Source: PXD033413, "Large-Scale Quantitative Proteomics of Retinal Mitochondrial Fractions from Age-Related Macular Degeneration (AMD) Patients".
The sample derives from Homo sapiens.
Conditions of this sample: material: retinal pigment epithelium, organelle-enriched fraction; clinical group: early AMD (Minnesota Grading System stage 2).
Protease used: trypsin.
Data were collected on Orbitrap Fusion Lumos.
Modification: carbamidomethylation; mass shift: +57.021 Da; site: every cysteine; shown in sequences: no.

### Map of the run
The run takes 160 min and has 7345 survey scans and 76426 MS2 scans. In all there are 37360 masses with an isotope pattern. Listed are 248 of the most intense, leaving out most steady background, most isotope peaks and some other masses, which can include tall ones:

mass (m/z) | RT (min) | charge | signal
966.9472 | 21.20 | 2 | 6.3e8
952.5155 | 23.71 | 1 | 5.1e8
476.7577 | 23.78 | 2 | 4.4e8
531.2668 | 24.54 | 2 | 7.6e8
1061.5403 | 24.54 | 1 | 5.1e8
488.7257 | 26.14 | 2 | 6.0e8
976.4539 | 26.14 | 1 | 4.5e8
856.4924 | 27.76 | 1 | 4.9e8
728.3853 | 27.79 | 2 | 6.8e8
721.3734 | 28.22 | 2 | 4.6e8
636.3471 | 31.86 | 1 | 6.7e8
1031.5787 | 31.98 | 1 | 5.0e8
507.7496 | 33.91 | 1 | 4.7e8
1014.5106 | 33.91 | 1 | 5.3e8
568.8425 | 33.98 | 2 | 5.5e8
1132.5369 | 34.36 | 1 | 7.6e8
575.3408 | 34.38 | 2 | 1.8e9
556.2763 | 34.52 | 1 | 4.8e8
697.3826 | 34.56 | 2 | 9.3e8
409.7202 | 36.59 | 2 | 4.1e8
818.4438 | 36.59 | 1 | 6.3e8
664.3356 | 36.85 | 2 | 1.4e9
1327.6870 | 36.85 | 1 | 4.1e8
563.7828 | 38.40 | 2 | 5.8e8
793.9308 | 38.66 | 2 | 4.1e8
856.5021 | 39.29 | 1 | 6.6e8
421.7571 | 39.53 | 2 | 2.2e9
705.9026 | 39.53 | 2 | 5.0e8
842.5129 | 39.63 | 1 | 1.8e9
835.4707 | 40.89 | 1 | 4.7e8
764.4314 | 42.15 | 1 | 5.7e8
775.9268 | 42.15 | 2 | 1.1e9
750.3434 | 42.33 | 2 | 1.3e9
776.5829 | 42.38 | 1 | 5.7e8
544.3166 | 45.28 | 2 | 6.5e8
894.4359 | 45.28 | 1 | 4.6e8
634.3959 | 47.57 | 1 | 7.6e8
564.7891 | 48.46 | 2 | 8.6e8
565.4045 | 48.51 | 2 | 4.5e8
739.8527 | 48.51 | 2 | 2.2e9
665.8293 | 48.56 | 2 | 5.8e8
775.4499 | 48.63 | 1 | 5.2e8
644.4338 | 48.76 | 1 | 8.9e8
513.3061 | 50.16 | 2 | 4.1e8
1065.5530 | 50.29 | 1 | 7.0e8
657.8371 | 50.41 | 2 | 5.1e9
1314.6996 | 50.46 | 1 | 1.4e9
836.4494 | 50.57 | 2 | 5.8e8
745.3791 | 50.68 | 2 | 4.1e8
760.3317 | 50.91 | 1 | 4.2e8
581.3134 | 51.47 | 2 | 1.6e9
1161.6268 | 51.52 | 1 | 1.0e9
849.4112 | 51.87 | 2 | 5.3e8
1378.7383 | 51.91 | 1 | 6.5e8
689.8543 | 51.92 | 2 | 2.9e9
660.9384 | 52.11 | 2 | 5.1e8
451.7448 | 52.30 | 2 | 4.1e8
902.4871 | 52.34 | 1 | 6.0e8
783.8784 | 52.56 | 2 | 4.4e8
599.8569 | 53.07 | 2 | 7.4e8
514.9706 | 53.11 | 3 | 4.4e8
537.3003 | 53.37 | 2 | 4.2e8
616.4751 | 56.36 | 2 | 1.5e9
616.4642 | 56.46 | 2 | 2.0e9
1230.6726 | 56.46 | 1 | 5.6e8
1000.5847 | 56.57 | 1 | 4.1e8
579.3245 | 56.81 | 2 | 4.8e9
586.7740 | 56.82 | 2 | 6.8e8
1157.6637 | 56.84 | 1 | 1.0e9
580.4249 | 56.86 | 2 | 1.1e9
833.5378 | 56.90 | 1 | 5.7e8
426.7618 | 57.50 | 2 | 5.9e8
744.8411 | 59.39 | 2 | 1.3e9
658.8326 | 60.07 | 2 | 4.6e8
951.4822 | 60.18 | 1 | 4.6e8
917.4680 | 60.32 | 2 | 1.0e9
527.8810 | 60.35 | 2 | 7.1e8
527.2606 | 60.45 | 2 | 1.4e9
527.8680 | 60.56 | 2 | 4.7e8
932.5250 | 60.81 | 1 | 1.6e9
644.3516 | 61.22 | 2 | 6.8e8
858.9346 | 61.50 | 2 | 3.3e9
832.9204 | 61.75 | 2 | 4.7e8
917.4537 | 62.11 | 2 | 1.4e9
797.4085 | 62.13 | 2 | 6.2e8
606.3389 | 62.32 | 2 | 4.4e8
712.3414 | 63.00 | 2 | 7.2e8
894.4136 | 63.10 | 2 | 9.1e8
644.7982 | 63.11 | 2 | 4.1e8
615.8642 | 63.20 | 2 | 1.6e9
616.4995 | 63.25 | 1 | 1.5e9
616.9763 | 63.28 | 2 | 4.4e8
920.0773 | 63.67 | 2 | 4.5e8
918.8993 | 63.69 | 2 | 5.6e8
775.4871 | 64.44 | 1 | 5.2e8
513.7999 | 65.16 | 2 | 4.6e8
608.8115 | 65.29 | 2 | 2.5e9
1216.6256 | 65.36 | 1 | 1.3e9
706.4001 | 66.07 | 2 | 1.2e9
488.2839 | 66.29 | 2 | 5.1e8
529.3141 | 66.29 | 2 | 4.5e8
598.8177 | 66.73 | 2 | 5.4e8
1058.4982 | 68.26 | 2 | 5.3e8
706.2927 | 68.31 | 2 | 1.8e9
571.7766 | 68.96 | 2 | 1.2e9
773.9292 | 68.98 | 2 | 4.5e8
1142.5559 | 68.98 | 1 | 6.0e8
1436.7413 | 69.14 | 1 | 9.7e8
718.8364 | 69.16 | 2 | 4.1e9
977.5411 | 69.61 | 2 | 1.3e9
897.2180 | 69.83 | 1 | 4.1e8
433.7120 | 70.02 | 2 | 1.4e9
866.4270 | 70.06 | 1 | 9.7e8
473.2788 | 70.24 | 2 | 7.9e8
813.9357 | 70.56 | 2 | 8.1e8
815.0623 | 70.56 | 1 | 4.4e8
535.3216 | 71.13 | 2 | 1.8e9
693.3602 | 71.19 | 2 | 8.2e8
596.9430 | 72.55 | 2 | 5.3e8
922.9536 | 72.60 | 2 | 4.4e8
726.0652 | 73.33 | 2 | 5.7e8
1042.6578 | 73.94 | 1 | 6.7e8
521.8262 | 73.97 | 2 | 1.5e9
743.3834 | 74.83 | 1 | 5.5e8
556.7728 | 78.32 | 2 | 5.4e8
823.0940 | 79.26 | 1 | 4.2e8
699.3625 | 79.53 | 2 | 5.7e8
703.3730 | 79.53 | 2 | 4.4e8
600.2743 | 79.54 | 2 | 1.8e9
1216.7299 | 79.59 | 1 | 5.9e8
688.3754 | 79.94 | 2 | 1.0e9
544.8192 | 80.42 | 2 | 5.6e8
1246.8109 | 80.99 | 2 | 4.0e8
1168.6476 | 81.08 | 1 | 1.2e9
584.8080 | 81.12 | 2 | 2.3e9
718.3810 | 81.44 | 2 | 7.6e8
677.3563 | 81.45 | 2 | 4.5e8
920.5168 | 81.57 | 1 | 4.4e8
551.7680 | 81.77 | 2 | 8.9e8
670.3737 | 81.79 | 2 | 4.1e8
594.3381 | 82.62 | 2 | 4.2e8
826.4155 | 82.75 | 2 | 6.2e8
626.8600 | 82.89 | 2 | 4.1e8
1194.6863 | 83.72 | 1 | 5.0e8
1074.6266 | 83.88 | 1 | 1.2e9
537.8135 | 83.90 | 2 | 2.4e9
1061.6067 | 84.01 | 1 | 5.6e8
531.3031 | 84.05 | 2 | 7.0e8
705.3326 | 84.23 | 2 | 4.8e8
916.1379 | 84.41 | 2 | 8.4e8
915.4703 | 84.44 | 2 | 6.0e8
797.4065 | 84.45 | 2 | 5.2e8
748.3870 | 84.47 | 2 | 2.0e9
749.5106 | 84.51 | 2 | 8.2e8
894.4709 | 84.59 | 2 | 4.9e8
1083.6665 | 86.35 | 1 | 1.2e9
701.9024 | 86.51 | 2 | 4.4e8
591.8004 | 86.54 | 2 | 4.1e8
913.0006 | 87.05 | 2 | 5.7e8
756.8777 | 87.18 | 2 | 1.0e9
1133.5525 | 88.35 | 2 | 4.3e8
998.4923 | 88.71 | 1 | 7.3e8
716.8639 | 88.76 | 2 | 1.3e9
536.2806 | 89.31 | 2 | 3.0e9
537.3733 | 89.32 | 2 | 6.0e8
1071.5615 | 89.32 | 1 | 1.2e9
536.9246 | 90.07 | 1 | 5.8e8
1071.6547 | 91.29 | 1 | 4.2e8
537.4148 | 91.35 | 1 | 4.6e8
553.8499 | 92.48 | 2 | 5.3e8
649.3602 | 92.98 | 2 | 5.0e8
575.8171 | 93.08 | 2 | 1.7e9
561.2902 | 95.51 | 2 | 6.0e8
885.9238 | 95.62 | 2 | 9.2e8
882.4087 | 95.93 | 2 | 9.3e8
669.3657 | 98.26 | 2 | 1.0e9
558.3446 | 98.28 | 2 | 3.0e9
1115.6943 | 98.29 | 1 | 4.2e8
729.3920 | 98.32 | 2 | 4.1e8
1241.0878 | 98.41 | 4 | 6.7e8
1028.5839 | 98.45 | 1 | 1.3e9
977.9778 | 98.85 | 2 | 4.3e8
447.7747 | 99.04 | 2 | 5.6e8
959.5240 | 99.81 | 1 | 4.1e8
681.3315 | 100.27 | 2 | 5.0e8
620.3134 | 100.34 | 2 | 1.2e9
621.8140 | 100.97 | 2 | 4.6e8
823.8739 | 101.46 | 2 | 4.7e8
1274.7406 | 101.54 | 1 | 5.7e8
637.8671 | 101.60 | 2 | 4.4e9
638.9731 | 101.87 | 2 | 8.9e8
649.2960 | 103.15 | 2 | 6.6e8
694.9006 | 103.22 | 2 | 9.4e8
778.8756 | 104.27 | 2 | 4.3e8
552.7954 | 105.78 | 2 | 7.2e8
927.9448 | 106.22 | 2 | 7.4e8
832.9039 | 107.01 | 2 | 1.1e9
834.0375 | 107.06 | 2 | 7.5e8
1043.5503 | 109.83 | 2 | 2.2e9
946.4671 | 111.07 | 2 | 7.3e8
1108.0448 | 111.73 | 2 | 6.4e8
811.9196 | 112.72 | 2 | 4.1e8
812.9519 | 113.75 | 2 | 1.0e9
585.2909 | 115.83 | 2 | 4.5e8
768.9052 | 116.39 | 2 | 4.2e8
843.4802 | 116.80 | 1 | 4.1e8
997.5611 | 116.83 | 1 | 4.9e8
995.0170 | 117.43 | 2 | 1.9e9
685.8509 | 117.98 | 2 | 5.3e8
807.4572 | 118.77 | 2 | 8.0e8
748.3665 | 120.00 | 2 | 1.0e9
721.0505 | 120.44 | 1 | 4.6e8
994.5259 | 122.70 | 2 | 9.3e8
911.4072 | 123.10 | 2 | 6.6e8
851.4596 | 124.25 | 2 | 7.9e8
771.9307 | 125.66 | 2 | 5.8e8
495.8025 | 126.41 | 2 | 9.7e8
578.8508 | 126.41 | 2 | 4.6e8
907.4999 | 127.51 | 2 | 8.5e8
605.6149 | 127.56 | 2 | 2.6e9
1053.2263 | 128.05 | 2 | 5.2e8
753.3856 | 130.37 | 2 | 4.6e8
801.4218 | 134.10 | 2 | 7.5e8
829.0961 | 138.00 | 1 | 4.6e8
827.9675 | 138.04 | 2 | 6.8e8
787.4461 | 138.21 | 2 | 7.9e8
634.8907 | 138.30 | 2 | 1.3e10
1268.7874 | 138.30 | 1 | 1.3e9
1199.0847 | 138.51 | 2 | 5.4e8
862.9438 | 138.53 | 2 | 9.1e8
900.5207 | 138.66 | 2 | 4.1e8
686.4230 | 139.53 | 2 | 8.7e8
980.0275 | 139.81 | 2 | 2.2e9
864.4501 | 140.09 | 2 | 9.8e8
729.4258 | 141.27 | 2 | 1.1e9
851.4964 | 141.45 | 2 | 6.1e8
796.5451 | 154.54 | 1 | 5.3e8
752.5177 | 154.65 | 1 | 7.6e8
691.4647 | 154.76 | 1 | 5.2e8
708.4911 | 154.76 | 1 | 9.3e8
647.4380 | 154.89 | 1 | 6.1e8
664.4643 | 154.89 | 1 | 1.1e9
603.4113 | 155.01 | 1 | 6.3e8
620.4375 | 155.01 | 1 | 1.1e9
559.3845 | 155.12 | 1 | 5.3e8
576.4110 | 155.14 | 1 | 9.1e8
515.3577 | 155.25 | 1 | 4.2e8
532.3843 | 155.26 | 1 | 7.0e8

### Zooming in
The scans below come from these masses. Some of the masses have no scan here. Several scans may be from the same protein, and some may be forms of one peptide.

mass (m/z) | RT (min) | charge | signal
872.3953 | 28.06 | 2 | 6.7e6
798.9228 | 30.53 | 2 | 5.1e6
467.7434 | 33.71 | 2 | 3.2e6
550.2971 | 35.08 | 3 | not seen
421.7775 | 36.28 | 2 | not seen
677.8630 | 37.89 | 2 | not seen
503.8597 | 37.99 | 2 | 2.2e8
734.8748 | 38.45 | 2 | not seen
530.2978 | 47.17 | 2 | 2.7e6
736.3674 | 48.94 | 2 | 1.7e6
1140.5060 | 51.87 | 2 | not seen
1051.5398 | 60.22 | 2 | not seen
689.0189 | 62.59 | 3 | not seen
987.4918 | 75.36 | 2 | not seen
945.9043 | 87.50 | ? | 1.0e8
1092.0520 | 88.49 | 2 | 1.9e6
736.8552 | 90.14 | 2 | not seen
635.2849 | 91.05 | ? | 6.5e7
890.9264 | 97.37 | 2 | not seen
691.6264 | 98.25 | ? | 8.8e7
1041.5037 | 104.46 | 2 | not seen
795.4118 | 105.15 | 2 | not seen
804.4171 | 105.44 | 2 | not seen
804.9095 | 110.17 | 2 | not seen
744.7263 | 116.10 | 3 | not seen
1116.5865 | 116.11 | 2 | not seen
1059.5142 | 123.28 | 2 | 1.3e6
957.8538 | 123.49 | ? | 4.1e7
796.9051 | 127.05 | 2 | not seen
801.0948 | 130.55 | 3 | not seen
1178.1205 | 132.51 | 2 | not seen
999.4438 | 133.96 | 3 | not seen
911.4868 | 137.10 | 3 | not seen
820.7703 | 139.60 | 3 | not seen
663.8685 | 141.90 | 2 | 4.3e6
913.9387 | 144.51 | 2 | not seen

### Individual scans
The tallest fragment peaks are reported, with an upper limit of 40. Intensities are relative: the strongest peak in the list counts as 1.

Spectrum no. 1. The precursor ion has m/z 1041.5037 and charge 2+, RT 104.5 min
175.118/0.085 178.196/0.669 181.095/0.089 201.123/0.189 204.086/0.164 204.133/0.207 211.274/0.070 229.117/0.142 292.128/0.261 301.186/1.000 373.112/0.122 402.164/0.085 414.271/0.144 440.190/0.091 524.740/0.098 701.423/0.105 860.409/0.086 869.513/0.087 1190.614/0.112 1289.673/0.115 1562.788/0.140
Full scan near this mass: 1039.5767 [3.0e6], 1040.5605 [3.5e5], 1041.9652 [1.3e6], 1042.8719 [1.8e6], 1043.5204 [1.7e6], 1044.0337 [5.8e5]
Suggested sequence: EVYQGSEVECTVSSLLPGK [90%]
Peak identities:
  201.123 a(2)
  204.133 y(2)
  229.117 b(2)
  292.128 int(YQ)
  301.186 y(3)
  402.164 int(QGSE)
  414.271 y(4)
  701.423 y(7)
  1190.614 y(11)
  1289.673 y(12)
  1562.788 y(15)

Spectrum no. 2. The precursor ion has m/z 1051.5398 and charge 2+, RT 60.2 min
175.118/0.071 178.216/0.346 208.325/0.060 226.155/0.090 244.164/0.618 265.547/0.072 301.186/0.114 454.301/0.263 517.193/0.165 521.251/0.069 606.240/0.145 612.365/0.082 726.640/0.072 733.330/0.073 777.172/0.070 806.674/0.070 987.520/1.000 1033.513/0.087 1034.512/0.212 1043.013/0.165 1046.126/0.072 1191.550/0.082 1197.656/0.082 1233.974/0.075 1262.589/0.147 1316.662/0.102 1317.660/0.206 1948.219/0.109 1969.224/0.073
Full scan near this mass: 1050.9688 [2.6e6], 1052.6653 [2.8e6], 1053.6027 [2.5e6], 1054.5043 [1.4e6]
Suggested sequence: KAIGGEFSDTNAAVEGTPLPK [90%]
Peak identities:
  226.155 y(2)-18
  244.164 y(2)
  454.301 y(4)
  612.365 y(6)
  1043.013 precursor-17^2+
  1191.550 b(12)
  1197.656 y(12)
  1262.589 b(13)

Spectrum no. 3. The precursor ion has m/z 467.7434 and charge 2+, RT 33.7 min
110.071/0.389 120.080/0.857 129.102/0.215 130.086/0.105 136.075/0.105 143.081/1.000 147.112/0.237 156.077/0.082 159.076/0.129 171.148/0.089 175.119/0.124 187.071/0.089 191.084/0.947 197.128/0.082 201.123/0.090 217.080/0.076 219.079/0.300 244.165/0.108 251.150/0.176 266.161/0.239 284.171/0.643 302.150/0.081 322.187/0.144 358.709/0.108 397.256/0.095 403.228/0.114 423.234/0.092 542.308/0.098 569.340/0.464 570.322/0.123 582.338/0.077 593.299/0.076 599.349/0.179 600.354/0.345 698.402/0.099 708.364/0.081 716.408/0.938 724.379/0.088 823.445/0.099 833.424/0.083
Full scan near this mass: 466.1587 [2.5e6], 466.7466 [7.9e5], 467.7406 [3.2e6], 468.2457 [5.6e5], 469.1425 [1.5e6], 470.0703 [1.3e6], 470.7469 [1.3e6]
Suggested sequence: SMFTAIHK [99%]
Peak identities:
  110.071 Imm-H
  120.080 Imm-F
  129.102 y(1)-18
  130.086 y(1)-17
  147.112 y(1)
  191.084 a(2)
  219.079 b(2)
  251.150 int(IH)
  266.161 y(2)-18
  284.171 y(2)
  322.187 int(AIH)
  358.709 y(6)^2+
  397.256 y(3)
  423.234 int(TAIH)
  569.340 y(5)
  698.402 y(6)-18
  716.408 y(6)

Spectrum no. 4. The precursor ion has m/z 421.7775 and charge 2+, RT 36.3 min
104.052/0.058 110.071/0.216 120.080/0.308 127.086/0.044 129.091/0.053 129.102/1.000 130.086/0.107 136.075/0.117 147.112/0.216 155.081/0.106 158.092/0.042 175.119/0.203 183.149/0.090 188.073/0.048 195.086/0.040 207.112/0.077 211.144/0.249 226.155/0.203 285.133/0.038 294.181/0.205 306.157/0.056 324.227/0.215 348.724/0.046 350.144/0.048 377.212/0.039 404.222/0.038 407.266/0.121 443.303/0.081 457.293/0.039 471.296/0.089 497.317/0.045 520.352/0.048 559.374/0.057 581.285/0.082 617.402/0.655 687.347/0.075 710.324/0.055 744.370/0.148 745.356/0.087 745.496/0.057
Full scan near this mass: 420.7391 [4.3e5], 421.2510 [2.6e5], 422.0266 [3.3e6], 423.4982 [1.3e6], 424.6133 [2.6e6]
Suggested sequence: PKPLLFK [99%]
Peak identities:
  120.080 Imm-F
  129.102 y(1)-18
  130.086 y(1)-17
  147.112 y(1)
  226.155 b(2)
  294.181 y(2)
  324.227 int(PLL)
  348.724 b(6)^2+
  407.266 y(3)
  471.296 int(PLLF)
  520.352 y(4)
  617.402 y(5)
  745.496 y(6)

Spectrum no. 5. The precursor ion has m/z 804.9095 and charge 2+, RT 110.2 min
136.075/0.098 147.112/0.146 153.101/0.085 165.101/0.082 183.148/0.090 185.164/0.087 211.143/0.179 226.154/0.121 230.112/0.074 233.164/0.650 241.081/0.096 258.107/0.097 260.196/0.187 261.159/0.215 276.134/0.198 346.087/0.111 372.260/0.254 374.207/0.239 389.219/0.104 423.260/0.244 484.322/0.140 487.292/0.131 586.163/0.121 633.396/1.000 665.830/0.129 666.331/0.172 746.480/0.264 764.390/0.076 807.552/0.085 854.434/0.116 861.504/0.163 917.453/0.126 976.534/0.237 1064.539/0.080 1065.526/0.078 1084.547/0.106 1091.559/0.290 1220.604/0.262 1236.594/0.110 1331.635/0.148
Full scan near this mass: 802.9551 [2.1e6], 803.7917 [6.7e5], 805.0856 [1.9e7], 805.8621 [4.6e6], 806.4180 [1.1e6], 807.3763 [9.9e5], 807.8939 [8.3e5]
Suggested sequence: LFQEDN(deam)DIPLYLK [99%]
Peak identities:
  136.075 Imm-Y
  147.112 y(1)
  183.148 int(IP-28)
  211.143 int(IP)
  230.112 int(QE-28)
  233.164 a(2)
  258.107 int(QE)
  260.196 y(2)
  261.159 b(2)
  276.134 int(FQ)
  346.087 int(DN(deam)D)
  374.207 int(PLY)
  389.219 b(3)
  423.260 y(3)
  487.292 int(IPLY)
  633.396 y(5)
  665.830 y(11)-18^2+
  666.331 y(11)-18^2+ isotope
  746.480 y(6)
  861.504 y(7)
  976.534 y(8)
  1091.559 y(9)
  1220.604 y(10)

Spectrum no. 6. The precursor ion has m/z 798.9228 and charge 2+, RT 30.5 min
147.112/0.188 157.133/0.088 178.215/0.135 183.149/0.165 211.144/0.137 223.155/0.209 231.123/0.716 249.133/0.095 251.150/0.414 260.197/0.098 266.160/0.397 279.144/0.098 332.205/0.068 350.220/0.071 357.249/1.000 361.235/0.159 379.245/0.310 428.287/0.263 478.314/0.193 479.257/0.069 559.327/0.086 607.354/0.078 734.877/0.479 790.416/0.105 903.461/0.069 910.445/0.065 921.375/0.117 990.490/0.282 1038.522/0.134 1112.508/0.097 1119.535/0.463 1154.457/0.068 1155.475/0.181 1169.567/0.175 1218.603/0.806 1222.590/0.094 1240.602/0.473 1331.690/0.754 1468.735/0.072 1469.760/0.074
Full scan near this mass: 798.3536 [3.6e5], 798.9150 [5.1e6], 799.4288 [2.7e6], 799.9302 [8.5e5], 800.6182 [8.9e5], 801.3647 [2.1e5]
Suggested sequence: KHLVESTNEMAPLK [99%]
Peak identities:
  147.112 y(1)
  183.149 int(PL-28)
  211.144 int(PL)
  223.155 int(HL-28)
  249.133 b(2)-17
  251.150 int(HL)
  260.197 y(2)
  266.160 b(2)
  350.220 int(HLV)
  357.249 y(3)
  361.235 b(3)-18
  379.245 b(3)
  428.287 y(4)
  478.314 b(4)
  559.327 y(5)
  607.354 b(5)
  734.877 y(13)^2+
  790.416 precursor-17^2+
  903.461 y(8)
  990.490 y(9)
  1038.522 b(9)
  1119.535 y(10)
  1169.567 b(10)
  1218.603 y(11)
  1222.590 b(11)-18
  1240.602 b(11)
  1331.690 y(12)
  1468.735 y(13)

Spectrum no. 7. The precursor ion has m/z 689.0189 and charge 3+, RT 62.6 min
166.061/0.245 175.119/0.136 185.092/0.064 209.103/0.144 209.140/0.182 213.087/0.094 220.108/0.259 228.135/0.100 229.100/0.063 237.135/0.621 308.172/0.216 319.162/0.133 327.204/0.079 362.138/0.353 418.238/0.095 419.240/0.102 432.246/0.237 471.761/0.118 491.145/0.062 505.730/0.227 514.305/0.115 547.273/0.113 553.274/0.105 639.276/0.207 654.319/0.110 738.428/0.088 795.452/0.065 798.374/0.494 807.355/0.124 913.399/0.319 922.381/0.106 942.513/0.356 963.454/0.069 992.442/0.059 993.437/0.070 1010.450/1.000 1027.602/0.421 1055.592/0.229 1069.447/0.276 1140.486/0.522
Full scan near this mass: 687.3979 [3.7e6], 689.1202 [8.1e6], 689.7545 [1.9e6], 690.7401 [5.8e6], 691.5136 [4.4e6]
Suggested sequence: KREPLNFGIPDGSTGFSSR [90%]
Peak identities:
  175.119 y(1)
  471.761 b(8)^2+
  505.730 y(10)^2+
  553.274 y(5)
  654.319 y(6)
  738.428 b(6)
  798.374 y(8)
  913.399 y(9)
  942.513 b(8)
  992.442 y(10)-18
  993.437 y(10)-18 isotope
  1010.450 y(10)
  1027.602 a(9)
  1055.592 b(9)

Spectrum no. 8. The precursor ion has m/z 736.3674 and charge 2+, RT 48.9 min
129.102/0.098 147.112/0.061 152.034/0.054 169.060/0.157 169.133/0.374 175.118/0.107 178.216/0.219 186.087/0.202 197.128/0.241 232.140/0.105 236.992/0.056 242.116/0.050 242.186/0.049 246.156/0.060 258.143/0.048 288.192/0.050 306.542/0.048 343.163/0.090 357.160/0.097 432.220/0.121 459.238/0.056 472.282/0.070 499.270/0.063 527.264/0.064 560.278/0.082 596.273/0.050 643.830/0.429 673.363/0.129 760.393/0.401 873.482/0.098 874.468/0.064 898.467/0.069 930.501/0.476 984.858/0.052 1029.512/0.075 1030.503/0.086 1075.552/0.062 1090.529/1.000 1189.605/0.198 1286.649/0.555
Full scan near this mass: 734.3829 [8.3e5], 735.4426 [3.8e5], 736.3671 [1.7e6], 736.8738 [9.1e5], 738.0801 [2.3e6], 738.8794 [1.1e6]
Suggested sequence: GQPVCGLSLQAEGR [99%]
Peak identities:
  169.060 b(2)-17
  169.133 int(PV-28)
  175.118 y(1)
  186.087 b(2)
  197.128 int(PV)
  232.140 y(2)
  258.143 int(GLS)
  357.160 int(PVC)
  432.220 y(4)
  527.264 int(PVCGL)
  560.278 y(5)
  643.830 y(12)^2+
  673.363 y(6)
  760.393 y(7)
  873.482 y(8)
  930.501 y(9)
  1090.529 y(10)
  1189.605 y(11)
  1286.649 y(12)

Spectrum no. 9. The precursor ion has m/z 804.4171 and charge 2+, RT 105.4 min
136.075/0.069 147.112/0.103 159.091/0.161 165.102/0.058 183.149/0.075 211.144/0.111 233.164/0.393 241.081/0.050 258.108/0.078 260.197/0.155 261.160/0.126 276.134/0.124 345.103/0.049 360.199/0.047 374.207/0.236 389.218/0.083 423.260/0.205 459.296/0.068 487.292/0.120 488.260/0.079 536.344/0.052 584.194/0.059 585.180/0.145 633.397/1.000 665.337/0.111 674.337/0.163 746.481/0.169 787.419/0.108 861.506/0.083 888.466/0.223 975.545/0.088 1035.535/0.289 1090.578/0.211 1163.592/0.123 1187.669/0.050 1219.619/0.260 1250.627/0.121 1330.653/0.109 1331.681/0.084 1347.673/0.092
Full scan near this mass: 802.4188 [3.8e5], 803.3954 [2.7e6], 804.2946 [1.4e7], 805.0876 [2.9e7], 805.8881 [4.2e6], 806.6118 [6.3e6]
Against scan 5, the neutral mass is about 0.98 Da lighter. The peaks in common include scan 5's b(2), b(3), y(1), y(2), y(3), y(5), y(6) and y(7). Moved by the same mass: that scan's y(8) to 975.545, y(9) to 1090.578, y(10) to 1219.619.
Suggested sequence: LFQEDNDIPLYLK [99%]
Peak identities:
  136.075 Imm-Y
  147.112 y(1)
  183.149 int(IP-28)
  211.144 int(IP)
  233.164 a(2)
  258.108 int(QE)
  260.197 y(2)
  261.160 b(2)
  276.134 int(FQ)
  345.103 int(DND)
  374.207 int(PLY)
  389.218 b(3)
  423.260 y(3)
  487.292 int(IPLY)
  536.344 y(4)
  633.397 y(5)
  665.337 y(11)-18^2+
  674.337 y(11)^2+
  746.481 y(6)
  861.506 y(7)
  975.545 y(8)
  1090.578 y(9)
  1219.619 y(10)
  1347.673 y(11)

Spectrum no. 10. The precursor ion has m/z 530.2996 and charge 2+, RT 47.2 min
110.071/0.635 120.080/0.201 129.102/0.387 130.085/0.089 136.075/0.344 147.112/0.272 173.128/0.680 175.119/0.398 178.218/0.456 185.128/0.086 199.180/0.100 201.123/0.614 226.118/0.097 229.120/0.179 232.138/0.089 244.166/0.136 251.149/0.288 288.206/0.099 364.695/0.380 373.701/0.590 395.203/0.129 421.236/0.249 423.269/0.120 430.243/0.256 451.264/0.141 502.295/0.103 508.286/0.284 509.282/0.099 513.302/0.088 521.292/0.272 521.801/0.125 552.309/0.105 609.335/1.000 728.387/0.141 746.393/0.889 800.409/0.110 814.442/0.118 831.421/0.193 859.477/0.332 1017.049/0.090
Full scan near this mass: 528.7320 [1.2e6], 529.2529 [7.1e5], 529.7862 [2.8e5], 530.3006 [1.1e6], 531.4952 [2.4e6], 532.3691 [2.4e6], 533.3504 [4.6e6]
Suggested sequence: SLLHTLYGR [99%]
Peak identities:
  110.071 Imm-H
  136.075 Imm-Y
  173.128 a(2)
  175.119 y(1)
  201.123 b(2)
  232.138 y(2)
  251.149 int(LH)
  364.695 y(6)-18^2+
  373.701 y(6)^2+
  395.203 y(3)
  421.236 y(7)-18^2+
  423.269 a(4)
  430.243 y(7)^2+
  451.264 b(4)
  508.286 y(4)
  521.292 precursor-18^2+
  552.309 b(5)
  609.335 y(5)
  728.387 y(6)-18
  746.393 y(6)
  859.477 y(7)

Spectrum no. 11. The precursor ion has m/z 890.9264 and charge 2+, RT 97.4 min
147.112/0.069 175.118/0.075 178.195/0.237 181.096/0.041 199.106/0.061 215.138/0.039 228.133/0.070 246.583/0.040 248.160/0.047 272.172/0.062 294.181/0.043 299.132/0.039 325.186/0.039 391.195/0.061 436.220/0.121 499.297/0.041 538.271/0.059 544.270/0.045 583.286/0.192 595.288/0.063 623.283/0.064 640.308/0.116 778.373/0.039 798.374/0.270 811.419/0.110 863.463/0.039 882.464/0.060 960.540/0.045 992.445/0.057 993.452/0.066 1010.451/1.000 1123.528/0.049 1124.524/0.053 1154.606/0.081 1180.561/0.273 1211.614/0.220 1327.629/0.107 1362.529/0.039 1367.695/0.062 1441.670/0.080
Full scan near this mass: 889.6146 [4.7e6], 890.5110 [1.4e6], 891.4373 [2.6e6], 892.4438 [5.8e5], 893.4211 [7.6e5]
Against scan 7, the neutral mass is about 284.20 Da lighter. Shared peaks include scan 7's y(1), y(8) and y(10).
Suggested sequence: EPLNFGIPDGSTGFSSR [90%]
Peak identities:
  175.118 y(1)
  199.106 a(2)
  228.133 int(LN)
  325.186 int(PLN)
  436.220 b(4)-18
  583.286 b(5)-18
  640.308 b(6)-18
  798.374 y(8)
  992.445 y(10)-18
  993.452 y(10)-18 isotope
  1010.451 y(10)
  1123.528 y(11)
  1124.524 y(11) isotope
  1180.561 y(12)
  1327.629 y(13)
  1441.670 y(14)

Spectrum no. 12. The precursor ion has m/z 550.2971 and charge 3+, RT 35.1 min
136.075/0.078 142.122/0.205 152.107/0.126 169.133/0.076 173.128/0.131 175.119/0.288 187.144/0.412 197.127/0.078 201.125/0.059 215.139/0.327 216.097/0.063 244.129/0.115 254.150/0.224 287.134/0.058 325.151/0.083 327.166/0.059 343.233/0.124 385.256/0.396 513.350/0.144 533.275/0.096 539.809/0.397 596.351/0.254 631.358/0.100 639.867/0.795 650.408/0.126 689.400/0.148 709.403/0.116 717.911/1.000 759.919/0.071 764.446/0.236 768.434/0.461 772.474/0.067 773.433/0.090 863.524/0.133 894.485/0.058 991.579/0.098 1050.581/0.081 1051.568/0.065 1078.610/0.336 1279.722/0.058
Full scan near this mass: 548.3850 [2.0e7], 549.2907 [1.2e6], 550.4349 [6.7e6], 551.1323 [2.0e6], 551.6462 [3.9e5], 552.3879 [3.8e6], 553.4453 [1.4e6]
Suggested sequence: EPETLAEISRHPLR with an M+1 precursor [85%]
Peak identities:
  175.119 y(1)
  385.256 y(3)
  539.809 y(9)^2+
  596.351 y(10)^2+
  759.919 y(13)^2+
  1078.610 y(9)

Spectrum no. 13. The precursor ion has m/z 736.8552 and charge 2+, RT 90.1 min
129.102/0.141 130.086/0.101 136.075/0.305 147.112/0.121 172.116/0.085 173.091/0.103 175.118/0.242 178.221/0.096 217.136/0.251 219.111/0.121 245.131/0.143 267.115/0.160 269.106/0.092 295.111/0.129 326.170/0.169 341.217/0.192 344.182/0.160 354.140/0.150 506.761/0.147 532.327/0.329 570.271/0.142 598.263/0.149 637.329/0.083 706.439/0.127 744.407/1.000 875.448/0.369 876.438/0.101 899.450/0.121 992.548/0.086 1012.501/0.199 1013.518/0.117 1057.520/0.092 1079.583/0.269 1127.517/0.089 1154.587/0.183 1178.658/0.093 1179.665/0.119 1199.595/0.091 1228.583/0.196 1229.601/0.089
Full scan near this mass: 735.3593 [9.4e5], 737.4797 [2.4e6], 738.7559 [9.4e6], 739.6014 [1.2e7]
Suggested sequence: MLTDHMPDILMR [99%]
Peak identities:
  175.118 y(1)
  217.136 a(2)
  245.131 b(2)
  269.106 int(HM)
  326.170 int(PDI)
  354.140 int(TDH)
  506.761 y(8)^2+
  532.327 y(4)
  570.271 a(5)
  598.263 b(5)
  744.407 y(6)
  875.448 y(7)
  1012.501 y(8)
  1127.517 y(9)
  1228.583 y(10)

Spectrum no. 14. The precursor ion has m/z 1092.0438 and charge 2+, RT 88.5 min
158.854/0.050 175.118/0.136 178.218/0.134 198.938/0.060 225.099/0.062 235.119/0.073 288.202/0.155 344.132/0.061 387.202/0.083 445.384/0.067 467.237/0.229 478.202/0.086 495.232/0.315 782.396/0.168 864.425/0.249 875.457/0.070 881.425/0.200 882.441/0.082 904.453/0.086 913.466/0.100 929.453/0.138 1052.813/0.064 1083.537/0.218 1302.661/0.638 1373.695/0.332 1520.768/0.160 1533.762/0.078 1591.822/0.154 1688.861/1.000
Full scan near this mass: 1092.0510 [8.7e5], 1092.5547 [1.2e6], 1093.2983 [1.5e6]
Suggested sequence: NKDHPAFAPLYFPMELHR [99%]
Peak identities:
  175.118 y(1)
  235.119 int(HP)
  387.202 int(PAFA)
  467.237 a(4)
  478.202 b(4)-17
  495.232 b(4)
  782.396 y(6)
  881.425 b(8)
  904.453 y(15)-18^2+
  913.466 y(15)^2+
  929.453 y(7)
  1083.537 precursor-17^2+
  1302.661 y(10)
  1373.695 y(11)
  1520.768 y(12)
  1591.822 y(13)
  1688.861 y(14)

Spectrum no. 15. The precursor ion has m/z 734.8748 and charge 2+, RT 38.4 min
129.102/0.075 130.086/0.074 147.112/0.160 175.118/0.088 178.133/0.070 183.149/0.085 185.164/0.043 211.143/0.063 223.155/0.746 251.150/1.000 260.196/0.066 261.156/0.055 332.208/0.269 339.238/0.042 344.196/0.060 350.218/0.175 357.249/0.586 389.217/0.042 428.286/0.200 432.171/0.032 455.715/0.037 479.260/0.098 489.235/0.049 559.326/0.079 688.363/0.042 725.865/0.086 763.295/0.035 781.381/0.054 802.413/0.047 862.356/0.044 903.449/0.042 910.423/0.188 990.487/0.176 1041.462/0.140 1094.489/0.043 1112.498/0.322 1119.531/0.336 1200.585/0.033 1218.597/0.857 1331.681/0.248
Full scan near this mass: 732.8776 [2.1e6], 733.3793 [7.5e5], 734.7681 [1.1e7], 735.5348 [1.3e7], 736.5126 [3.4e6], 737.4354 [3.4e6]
Relative to scan 6, this peptide measures about 128.10 Da lighter. Recurring here: scan 6's y(3), y(4), y(5), y(8), y(9), y(10), y(11) and y(12). Moved by the same mass: scan 6's b(3) to 251.150 (b(2) here), b(4) to 350.218 (b(3) here), b(5) to 479.260 (b(4) here), b(9) to 910.423 (b(8) here), b(10) to 1041.462 (b(9) here).
Suggested sequence: HLVESTNEMAPLK [99%]
Peak identities:
  129.102 y(1)-18
  130.086 y(1)-17
  147.112 y(1)
  183.149 int(PL-28)
  211.143 int(PL)
  223.155 a(2)
  251.150 b(2)
  260.196 y(2)
  332.208 b(3)-18
  339.238 y(3)-18
  350.218 b(3)
  357.249 y(3)
  428.286 y(4)
  432.171 int(ESTN)
  455.715 b(8)^2+
  479.260 b(4)
  559.326 y(5)
  688.363 y(6)
  725.865 precursor-18^2+
  781.381 b(7)
  802.413 y(7)
  903.449 y(8)
  910.423 b(8)
  990.487 y(9)
  1041.462 b(9)
  1094.489 b(10)-18
  1112.498 b(10)
  1119.531 y(10)
  1200.585 y(11)-18
  1218.597 y(11)
  1331.681 y(12)

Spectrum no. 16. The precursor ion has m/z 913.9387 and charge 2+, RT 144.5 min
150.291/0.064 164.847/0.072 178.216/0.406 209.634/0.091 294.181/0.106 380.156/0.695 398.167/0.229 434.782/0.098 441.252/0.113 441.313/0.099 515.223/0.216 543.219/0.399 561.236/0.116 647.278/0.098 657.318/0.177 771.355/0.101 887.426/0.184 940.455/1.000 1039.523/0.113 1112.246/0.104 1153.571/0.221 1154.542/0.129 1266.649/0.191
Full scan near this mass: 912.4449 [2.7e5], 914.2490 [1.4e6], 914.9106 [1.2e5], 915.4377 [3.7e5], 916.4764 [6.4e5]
Suggested sequence: (pyro)-QGAGTYLNVPWSEFFK [99%]
Peak identities:
  294.181 y(2)
  380.156 b(5)-18
  398.167 b(5)
  441.252 y(3)
  543.219 b(6)-18
  561.236 b(6)
  647.278 int(PWSEF)
  657.318 y(5)
  887.426 b(9)
  940.455 y(7)
  1039.523 y(8)
  1153.571 y(9)
  1266.649 y(10)

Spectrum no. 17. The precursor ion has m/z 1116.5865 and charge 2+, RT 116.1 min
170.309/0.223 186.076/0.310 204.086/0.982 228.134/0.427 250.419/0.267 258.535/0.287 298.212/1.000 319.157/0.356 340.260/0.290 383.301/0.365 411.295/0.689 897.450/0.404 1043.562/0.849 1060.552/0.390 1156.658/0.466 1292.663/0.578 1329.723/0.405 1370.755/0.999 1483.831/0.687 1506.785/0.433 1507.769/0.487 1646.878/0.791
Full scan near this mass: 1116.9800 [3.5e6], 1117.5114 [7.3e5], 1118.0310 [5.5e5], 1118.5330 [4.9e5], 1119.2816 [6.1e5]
Suggested sequence: INTQEYLDVLGRPMVLAGDK [90%]
Peak identities:
  228.134 b(2)
  319.157 y(3)
  1043.562 y(10)
  1156.658 y(11)
  1370.755 y(13)
  1483.831 y(14)
  1646.878 y(15)

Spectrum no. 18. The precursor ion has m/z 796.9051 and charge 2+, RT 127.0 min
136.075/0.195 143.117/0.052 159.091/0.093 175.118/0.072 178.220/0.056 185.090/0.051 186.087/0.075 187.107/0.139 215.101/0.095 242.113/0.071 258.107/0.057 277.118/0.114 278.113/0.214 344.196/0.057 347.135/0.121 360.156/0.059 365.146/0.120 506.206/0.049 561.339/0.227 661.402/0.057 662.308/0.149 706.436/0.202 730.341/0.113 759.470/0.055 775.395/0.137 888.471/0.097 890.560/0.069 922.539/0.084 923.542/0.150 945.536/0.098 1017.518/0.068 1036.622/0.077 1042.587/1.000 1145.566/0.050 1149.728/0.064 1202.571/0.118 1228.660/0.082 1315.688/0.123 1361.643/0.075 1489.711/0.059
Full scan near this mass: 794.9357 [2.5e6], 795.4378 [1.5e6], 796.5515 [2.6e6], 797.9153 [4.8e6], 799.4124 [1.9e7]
Suggested sequence: YNSWPSSLQELLR [90%]
Peak identities:
  136.075 Imm-Y
  159.091 Imm-W
  175.118 y(1)
  185.090 int(PS)
  258.107 int(QE)
  278.113 b(2)
  347.135 b(3)-18
  365.146 b(3)
  945.536 y(8)
  1042.587 y(9)
  1228.660 y(10)
  1315.688 y(11)

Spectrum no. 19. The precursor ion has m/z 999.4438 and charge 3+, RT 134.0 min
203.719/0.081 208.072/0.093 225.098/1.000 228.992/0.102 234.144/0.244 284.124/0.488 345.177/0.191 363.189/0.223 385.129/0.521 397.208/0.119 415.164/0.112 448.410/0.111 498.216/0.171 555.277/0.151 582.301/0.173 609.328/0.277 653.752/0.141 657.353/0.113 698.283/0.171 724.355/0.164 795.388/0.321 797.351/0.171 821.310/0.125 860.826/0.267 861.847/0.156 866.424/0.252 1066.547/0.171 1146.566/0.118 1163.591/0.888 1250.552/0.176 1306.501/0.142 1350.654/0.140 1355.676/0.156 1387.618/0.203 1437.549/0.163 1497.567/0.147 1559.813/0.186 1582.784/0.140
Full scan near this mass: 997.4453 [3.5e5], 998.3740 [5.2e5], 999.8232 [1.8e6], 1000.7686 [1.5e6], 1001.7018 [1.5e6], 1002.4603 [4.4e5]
Suggested sequence: SHCIAEVENDEMPADLPSLAADFVESK plus a sodium ion in place of a proton (+21.982 Da), site not determined [90%]
Peak identities:
  225.098 b(2)
  234.144 y(2)
  284.124 int(PAD)
  345.177 y(3)-18
  363.189 y(3)
  385.129 b(3)
  397.208 int(PADL)
  415.164 int(MPAD)
  498.216 b(4)
  555.277 int(PSLAAD)
  582.301 y(11)^2+
  609.328 y(5)
  653.752 b(11)^2+
  698.283 b(6)
  724.355 y(6)
  795.388 y(7)
  797.351 b(7)
  860.826 b(15)^2+
  866.424 y(8)
  1066.547 y(10)
  1146.566 y(11)-17
  1163.591 y(11)
  1306.501 b(11)
  1437.549 b(12)
  1559.813 y(15)

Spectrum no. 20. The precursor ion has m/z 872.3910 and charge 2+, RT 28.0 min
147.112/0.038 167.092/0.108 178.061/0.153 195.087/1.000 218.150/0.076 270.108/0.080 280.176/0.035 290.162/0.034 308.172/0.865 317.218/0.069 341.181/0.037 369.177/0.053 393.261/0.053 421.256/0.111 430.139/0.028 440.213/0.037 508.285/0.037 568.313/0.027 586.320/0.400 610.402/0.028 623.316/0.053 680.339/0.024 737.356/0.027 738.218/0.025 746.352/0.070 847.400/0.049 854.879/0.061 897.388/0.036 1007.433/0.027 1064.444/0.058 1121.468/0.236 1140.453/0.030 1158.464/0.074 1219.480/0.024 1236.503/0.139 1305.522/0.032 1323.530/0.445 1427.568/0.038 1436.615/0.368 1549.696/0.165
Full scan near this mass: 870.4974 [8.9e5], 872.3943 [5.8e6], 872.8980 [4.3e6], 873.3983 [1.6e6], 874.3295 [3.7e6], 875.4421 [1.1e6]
Suggested sequence: GHIISDGGCTCPGDVAK [99%]
Peak identities:
  147.112 y(1)
  167.092 a(2)
  195.087 b(2)
  218.150 y(2)
  270.108 int(PGD)
  280.176 a(3)
  290.162 b(3)-18
  308.172 b(3)
  317.218 y(3)
  369.177 b(8)^2+
  393.261 a(4)
  421.256 b(4)
  430.139 int(CPGD)
  440.213 int(PGDVA)
  508.285 b(5)
  568.313 y(6)-18
  586.320 y(6)
  623.316 b(6)
  680.339 b(7)
  737.356 b(8)
  746.352 y(7)
  847.400 y(8)
  897.388 b(9)
  1007.433 y(9)
  1064.444 y(10)
  1121.468 y(11)
  1140.453 b(11)-18
  1158.464 b(11)
  1219.480 y(12)-17
  1236.503 y(12)
  1305.522 y(13)-18
  1323.530 y(13)
  1427.568 b(14)
  1436.615 y(14)
  1549.696 y(15)

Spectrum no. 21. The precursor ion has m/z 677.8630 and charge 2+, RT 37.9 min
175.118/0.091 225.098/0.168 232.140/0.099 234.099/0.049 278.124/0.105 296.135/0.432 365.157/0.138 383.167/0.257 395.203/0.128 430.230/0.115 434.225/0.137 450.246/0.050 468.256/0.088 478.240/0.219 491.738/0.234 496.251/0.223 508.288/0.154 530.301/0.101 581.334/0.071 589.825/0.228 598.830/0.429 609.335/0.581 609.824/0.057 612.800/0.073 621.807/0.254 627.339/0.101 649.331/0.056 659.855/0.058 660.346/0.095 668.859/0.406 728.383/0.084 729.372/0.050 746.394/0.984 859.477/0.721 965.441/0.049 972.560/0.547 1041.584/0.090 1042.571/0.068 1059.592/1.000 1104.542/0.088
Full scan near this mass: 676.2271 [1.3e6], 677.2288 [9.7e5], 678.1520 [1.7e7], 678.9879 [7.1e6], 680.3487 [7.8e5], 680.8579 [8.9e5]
Against scan 10, this peptide measures about 295.13 Da heavier. The peaks in common include that scan's y(1), y(2), y(3), y(4) and y(7). Shifted by that mass: scan 10's b(2) to 496.251 (b(5) here), b(4) to 746.394 (b(7) here).
Suggested sequence: TGHSLLHTLYGR [99%]
Peak identities:
  175.118 y(1)
  225.098 int(HS)
  232.140 y(2)
  278.124 b(3)-18
  296.135 b(3)
  365.157 b(4)-18
  383.167 b(4)
  395.203 y(3)
  468.256 a(5)
  478.240 b(5)-18
  496.251 b(5)
  508.288 y(4)
  530.301 y(9)^2+
  589.825 y(10)-18^2+
  598.830 y(10)^2+
  609.335 b(6)
  627.339 y(11)^2+
  668.859 precursor-18^2+
  728.383 b(7)-18
  729.372 y(6)-17
  746.394 b(7)
  859.477 y(7)
  972.560 y(8)
  1041.584 y(9)-18
  1042.571 y(9)-17
  1059.592 y(9)

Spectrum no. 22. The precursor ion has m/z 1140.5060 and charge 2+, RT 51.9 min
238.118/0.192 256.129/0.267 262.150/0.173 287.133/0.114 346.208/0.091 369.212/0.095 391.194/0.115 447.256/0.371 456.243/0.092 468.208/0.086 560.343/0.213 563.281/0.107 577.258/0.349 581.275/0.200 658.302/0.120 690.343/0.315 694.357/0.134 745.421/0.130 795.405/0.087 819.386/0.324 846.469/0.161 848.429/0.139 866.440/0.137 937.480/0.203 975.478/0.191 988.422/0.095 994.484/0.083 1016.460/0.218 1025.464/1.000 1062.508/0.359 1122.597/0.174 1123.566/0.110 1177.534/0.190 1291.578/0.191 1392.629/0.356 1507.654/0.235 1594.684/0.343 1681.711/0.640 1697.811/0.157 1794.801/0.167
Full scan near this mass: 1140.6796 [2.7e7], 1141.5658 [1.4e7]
Suggested sequence: ETPGTLSSDTNDSGVELGEESR [99%]
Peak identities:
  238.118 int(TPG-18)
  256.129 int(TPG)
  262.150 y(2)
  369.212 int(PGTL)
  391.194 y(3)
  456.243 int(PGTLS)
  468.208 b(5)-18
  577.258 y(5)
  690.343 y(6)
  819.386 y(7)
  975.478 y(9)
  1016.460 y(20)-18^2+
  1025.464 y(20)^2+
  1062.508 y(10)
  1177.534 y(11)
  1291.578 y(12)
  1392.629 y(13)
  1507.654 y(14)
  1594.684 y(15)
  1681.711 y(16)
  1794.801 y(17)

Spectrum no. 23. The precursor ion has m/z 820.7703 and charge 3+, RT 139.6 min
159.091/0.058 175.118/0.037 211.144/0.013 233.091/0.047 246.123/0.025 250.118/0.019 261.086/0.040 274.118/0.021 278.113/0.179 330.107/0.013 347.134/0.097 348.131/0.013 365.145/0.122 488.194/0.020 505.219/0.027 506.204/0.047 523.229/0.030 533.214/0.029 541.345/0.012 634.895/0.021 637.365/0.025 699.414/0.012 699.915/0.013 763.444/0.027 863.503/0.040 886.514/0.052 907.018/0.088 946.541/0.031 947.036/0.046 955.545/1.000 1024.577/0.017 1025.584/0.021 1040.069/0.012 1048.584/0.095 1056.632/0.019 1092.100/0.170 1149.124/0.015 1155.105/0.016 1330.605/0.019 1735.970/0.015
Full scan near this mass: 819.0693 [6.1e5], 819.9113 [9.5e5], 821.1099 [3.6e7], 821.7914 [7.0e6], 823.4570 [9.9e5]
Relative to scan 18, the neutral mass is about 867.49 Da heavier. Recurring here: scan 18's b(2), b(3) and y(1).
Suggested sequence: YNSWPSSLQELLRPTFPGVIR [99%]
Peak identities:
  159.091 Imm-W
  175.118 y(1)
  246.123 int(SW-28)
  250.118 a(2)
  261.086 b(2)-17
  274.118 int(SW)
  278.113 b(2)
  347.134 b(3)-18
  365.145 b(3)
  533.214 b(4)-18
  541.345 y(5)
  634.895 y(11)^2+
  699.414 y(12)^2+
  699.915 y(12)^2+ isotope
  763.444 y(13)^2+
  863.503 y(15)^2+
  886.514 y(8)
  907.018 y(16)^2+
  946.541 y(17)-18^2+
  947.036 y(17)-17^2+
  955.545 y(17)^2+
  1025.584 y(9)-17
  1040.069 y(18)-17^2+
  1048.584 y(18)^2+
  1092.100 y(19)^2+
  1149.124 y(20)^2+

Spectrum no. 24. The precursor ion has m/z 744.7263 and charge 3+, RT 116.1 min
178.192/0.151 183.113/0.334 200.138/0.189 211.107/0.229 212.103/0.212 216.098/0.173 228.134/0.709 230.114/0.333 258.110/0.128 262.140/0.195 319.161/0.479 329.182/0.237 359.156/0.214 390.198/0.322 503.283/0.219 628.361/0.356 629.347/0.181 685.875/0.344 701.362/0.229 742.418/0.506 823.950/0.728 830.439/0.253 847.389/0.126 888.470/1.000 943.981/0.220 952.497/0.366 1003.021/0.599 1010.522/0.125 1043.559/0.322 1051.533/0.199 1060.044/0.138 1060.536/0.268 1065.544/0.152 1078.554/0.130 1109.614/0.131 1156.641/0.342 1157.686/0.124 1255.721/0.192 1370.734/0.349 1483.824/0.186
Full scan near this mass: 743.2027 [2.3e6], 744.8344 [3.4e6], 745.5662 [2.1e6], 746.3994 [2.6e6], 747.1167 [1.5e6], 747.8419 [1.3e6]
Same neutral mass as scan 17, at another charge and at about the same time. Recurring here: scan 17's b(2), y(3), y(10), y(11), y(13) and y(14).
Suggested sequence: INTQEYLDVLGRPMVLAGDK [99%]
Peak identities:
  200.138 a(2)
  211.107 b(2)-17
  212.103 int(TQ-18)
  216.098 int(NT)
  228.134 b(2)
  230.114 int(TQ)
  258.110 int(QE)
  262.140 y(2)
  319.161 y(3)
  329.182 b(3)
  359.156 int(TQE)
  390.198 y(4)
  503.283 y(5)
  628.361 y(12)^2+
  685.875 y(13)^2+
  742.418 y(14)^2+
  823.950 y(15)^2+
  830.439 y(8)
  888.470 y(16)^2+
  943.981 y(17)-17^2+
  952.497 y(17)^2+
  1003.021 y(18)^2+
  1043.559 y(10)
  1051.533 y(19)-17^2+
  1060.044 y(19)^2+
  1060.536 y(19)^2+ isotope
  1156.641 y(11)
  1255.721 y(12)
  1370.734 y(13)
  1483.824 y(14)

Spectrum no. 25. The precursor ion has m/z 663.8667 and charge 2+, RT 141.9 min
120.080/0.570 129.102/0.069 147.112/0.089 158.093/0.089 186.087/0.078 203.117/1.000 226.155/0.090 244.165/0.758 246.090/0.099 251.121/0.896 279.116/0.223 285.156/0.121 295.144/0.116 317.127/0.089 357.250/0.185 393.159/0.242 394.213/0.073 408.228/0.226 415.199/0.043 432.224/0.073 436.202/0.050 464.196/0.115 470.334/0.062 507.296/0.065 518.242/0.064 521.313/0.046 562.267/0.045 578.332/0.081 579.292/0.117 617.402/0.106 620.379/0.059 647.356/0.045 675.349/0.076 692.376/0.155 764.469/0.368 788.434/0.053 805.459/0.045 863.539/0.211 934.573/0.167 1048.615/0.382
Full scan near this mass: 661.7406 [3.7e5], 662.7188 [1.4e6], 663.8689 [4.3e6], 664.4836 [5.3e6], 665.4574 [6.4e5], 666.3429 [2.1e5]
Suggested sequence: FMNAVFFLLPK [99%]
Peak identities:
  120.080 Imm-F
  129.102 y(1)-18
  147.112 y(1)
  158.093 int(NA-28)
  186.087 int(NA)
  226.155 y(2)-18
  244.165 y(2)
  246.090 int(MN)
  251.121 a(2)
  279.116 b(2)
  285.156 int(NAV)
  295.144 int(FF)
  317.127 int(MNA)
  357.250 y(3)
  393.159 b(3)
  394.213 int(VFF)
  408.228 int(FFL)
  432.224 int(NAVF)
  436.202 a(4)
  464.196 b(4)
  470.334 y(4)
  507.296 int(VFFL)
  521.313 int(FFLL)
  617.402 y(5)
  764.469 y(6)
  863.539 y(7)
  934.573 y(8)
  1048.615 y(9)

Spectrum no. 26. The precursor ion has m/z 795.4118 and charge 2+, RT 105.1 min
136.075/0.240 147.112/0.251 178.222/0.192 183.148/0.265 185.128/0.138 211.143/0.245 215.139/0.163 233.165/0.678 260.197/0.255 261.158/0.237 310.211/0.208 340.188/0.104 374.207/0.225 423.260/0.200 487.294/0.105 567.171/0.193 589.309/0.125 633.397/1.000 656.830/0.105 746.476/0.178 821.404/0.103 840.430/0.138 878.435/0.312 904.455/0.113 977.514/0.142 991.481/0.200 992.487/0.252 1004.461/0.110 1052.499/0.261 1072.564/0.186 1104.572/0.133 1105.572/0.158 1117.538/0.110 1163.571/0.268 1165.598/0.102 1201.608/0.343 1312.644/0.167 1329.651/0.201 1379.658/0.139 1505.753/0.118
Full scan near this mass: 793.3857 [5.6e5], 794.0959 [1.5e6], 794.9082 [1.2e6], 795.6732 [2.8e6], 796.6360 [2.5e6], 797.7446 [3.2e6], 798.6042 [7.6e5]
Suggested sequence: LFQED(-h2o)NDIPLYLK [45%] / LFQEDND(-h2o)IPLYLK [45%]
Peak identities for the leading candidate:
  136.075 Imm-Y
  147.112 y(1)
  183.148 int(IP-28)
  211.143 int(IP)
  233.165 a(2)
  260.197 y(2)
  261.158 b(2)
  374.207 int(PLY)
  423.260 y(3)
  633.397 y(5)
  656.830 y(11)-17^2+
  746.476 y(6)
  1072.564 y(9)
  1201.608 y(10)
  1329.651 y(11)

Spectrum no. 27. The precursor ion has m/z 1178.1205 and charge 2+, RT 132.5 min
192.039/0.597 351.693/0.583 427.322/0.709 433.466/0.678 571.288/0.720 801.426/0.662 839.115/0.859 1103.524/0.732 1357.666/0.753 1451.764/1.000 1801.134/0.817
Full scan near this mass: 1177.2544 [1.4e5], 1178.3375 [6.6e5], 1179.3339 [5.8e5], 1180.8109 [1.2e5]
Suggested sequence: VNDKNPHVALYALEVMESVVK [60%]
Peak identities:
  571.288 b(5)
  1451.764 y(13)

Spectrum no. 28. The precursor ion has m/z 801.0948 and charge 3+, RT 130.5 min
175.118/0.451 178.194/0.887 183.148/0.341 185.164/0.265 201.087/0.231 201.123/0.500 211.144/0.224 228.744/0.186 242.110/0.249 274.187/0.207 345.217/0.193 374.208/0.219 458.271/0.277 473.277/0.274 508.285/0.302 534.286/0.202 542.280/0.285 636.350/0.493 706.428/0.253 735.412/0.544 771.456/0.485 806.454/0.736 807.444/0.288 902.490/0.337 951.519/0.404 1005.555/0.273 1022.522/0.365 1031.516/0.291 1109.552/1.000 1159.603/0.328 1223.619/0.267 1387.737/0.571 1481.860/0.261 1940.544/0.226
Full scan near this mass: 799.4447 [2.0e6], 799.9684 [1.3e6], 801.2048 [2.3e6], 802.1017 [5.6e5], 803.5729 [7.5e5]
Suggested sequence: EVPLYVNGPPIISSEAVQYAVR [90%]
Peak identities:
  175.118 y(1)
  201.123 a(2)
  274.187 y(2)
  374.208 int(PLY)
  473.277 int(VPLY)
  508.285 y(4)
  636.350 y(5)
  735.412 y(6)
  806.454 y(7)
  1022.522 y(9)
  1109.552 y(10)

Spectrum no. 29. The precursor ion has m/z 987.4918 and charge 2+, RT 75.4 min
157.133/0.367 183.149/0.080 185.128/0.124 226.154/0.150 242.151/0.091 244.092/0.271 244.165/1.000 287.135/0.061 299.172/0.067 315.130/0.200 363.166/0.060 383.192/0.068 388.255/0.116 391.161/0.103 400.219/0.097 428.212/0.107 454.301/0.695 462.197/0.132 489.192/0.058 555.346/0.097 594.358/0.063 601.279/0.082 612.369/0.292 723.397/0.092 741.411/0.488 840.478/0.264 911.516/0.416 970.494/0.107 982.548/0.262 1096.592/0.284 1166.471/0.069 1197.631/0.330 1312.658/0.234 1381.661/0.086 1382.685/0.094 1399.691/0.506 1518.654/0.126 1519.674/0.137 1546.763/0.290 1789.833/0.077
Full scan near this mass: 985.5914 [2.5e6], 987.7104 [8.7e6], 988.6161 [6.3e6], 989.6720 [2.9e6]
Compared with scan 2, the neutral mass is about 128.10 Da lighter. The peaks in common include that scan's y(2), y(4), y(6) and y(12).
Suggested sequence: AIGGEFSDTNAAVEGTPLPK [99%]
Peak identities:
  157.133 a(2)
  185.128 b(2)
  226.154 y(2)-18
  242.151 b(3)
  244.092 int(GGE)
  244.165 y(2)
  287.135 int(TNA)
  299.172 b(4)
  391.161 int(GGEF)
  400.219 a(5)
  428.212 b(5)
  454.301 y(4)
  555.346 y(5)
  594.358 y(6)-18
  612.369 y(6)
  723.397 y(7)-18
  741.411 y(7)
  840.478 y(8)
  911.516 y(9)
  982.548 y(10)
  1096.592 y(11)
  1197.631 y(12)
  1312.658 y(13)
  1382.685 y(14)-17
  1399.691 y(14)
  1546.763 y(15)
  1789.833 y(18)

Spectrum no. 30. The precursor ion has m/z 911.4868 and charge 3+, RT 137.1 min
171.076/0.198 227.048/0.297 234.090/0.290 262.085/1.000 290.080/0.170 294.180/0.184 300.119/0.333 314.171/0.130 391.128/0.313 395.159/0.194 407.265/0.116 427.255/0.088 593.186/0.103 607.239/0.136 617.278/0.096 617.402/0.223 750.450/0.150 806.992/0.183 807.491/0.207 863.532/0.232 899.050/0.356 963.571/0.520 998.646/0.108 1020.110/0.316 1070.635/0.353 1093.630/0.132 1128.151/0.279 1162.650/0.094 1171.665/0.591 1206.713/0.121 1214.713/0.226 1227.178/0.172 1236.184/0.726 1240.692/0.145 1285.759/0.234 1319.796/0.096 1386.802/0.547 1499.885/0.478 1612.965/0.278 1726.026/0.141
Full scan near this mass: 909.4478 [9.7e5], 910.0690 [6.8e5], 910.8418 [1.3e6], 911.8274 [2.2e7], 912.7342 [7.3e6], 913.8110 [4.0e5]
Against scan 4, this peptide measures about 1889.90 Da heavier. Recurring here: that scan's y(2), y(3) and y(5).
Suggested sequence: TCESDTLEALLLTASERPKPLLFK [99%]
Peak identities:
  234.090 a(2)
  262.085 b(2)
  290.080 int(CE)
  294.180 y(2)
  314.171 int(LEA)
  391.128 b(3)
  407.265 y(3)
  427.255 int(LEAL)
  593.186 b(5)
  617.402 y(5)
  750.450 y(13)^2+
  806.992 y(14)^2+
  807.491 y(14)^2+ isotope
  863.532 y(15)^2+
  899.050 y(16)^2+
  963.571 y(17)^2+
  998.646 y(8)
  1020.110 y(18)^2+
  1070.635 y(19)^2+
  1128.151 y(20)^2+
  1162.650 y(21)-18^2+
  1171.665 y(21)^2+
  1214.713 y(10)
  1227.178 y(22)-18^2+
  1236.184 y(22)^2+
  1285.759 y(11)
  1386.802 y(12)
  1499.885 y(13)
  1612.965 y(14)

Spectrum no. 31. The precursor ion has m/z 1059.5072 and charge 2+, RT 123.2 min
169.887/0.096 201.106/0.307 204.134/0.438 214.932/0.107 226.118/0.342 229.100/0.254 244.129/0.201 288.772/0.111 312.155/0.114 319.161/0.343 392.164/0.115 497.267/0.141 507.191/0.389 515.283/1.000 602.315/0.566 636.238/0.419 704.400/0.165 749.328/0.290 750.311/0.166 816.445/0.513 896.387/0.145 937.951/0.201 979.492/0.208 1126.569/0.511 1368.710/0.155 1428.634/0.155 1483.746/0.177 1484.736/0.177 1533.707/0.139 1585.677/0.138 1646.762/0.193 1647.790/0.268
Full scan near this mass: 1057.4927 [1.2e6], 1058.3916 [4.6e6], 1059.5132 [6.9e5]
Suggested sequence: DKPMYDEIFYTLSPVDGK [99%]
Peak identities:
  201.106 int(PM-28)
  204.134 y(2)
  226.118 b(2)-18
  229.100 int(PM)
  244.129 b(2)
  312.155 int(PVD)
  319.161 y(3)
  392.164 int(PMY)
  497.267 y(5)-18
  507.191 int(PMYD)
  515.283 y(5)
  602.315 y(6)
  750.311 b(6)
  816.445 y(8)
  937.951 y(16)^2+
  1126.569 y(10)
  1368.710 y(12)
  1483.746 y(13)

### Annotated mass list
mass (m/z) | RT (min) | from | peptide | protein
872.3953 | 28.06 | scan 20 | GHIISDGGCTCPGDVAK | GMPR
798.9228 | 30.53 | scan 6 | KHLVESTNEMAPLK | UGGT1
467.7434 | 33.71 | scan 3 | SMFTAIHK | GMPR
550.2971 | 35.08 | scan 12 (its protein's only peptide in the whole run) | EPETLAEISRHPLR with an M+1 precursor | FHIP2A (rests on one peptide)
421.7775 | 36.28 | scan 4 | PKPLLFK | UGGT1
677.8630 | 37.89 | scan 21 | TGHSLLHTLYGR | SDHA
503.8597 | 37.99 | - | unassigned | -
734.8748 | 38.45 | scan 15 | HLVESTNEMAPLK | UGGT1
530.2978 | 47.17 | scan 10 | SLLHTLYGR | SDHA
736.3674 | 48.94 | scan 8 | GQPVCGLSLQAEGR | PPOX
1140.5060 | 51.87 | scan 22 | ETPGTLSSDTNDSGVELGEESR | TACC1
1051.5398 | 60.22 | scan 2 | KAIGGEFSDTNAAVEGTPLPK | TACC1
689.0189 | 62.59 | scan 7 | KREPLNFGIPDGSTGFSSR | EBAG9
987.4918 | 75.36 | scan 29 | AIGGEFSDTNAAVEGTPLPK | TACC1
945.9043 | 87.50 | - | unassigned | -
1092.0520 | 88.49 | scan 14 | NKDHPAFAPLYFPMELHR | HMOX2
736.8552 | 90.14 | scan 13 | MLTDHMPDILMR | DAGLB
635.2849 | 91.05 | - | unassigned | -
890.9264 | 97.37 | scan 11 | EPLNFGIPDGSTGFSSR | EBAG9
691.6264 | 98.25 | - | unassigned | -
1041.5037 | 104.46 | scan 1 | EVYQGSEVECTVSSLLPGK | FNDC3A
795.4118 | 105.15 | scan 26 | LFQED(-h2o)NDIPLYLK (site uncertain) | COX7A1
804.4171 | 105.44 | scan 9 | LFQEDNDIPLYLK | COX7A1
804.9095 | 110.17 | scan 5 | LFQEDN(deam)DIPLYLK | COX7A1
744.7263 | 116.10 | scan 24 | INTQEYLDVLGRPMVLAGDK | CACNA2D1
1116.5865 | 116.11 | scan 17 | INTQEYLDVLGRPMVLAGDK | CACNA2D1
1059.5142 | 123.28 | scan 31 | DKPMYDEIFYTLSPVDGK | EHD3
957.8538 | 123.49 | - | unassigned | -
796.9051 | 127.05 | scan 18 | YNSWPSSLQELLR | UGGT1
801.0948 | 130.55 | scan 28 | EVPLYVNGPPIISSEAVQYAVR | KIRREL1
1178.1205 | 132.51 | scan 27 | VNDKNPHVALYALEVMESVVK (uncertain) | HGS, if the peptide is right
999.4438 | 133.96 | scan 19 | SHCIAEVENDEMPADLPSLAADFVESK with a sodium ion in place of a proton (+21.982 Da); the site is not settled | ALB
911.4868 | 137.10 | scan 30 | TCESDTLEALLLTASERPKPLLFK | UGGT1
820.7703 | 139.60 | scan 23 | YNSWPSSLQELLRPTFPGVIR | UGGT1
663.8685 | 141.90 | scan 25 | FMNAVFFLLPK | PRKDC
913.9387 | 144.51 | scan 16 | (pyro)-QGAGTYLNVPWSEFFK | FCSK

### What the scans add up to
- Scans 2, 22 and 29: 3 peptides of Transforming acidic coiled-coil-containing protein 1 (TACC1, O75410). These scans cover residues 241-261 and 293-314 of its 805 residues.
- Scans 3 and 20: 2 peptides of GMP reductase 1 (GMPR, P36959). These scans cover residues 71-78 and 214-230 of its 345 residues.
- Scans 4, 6, 15, 18, 23 and 30: 6 peptides of UDP-glucose:glycoprotein glucosyltransferase 1 (UGGT1, Q9NYU2). These scans cover residues 158-181, 306-319 and 470-490 of its 1555 residues.
- Scans 7 and 11: 2 peptides of Receptor-binding cancer antigen expressed on SiSo cells (EBAG9, O00559). These scans cover residues 112-130 of its 213 residues.
- Scans 10 and 21: 2 peptides of Succinate dehydrogenase [ubiquinone] flavoprotein subunit, mitochondrial (SDHA, P31040). These scans cover residues 196-207 of its 664 residues.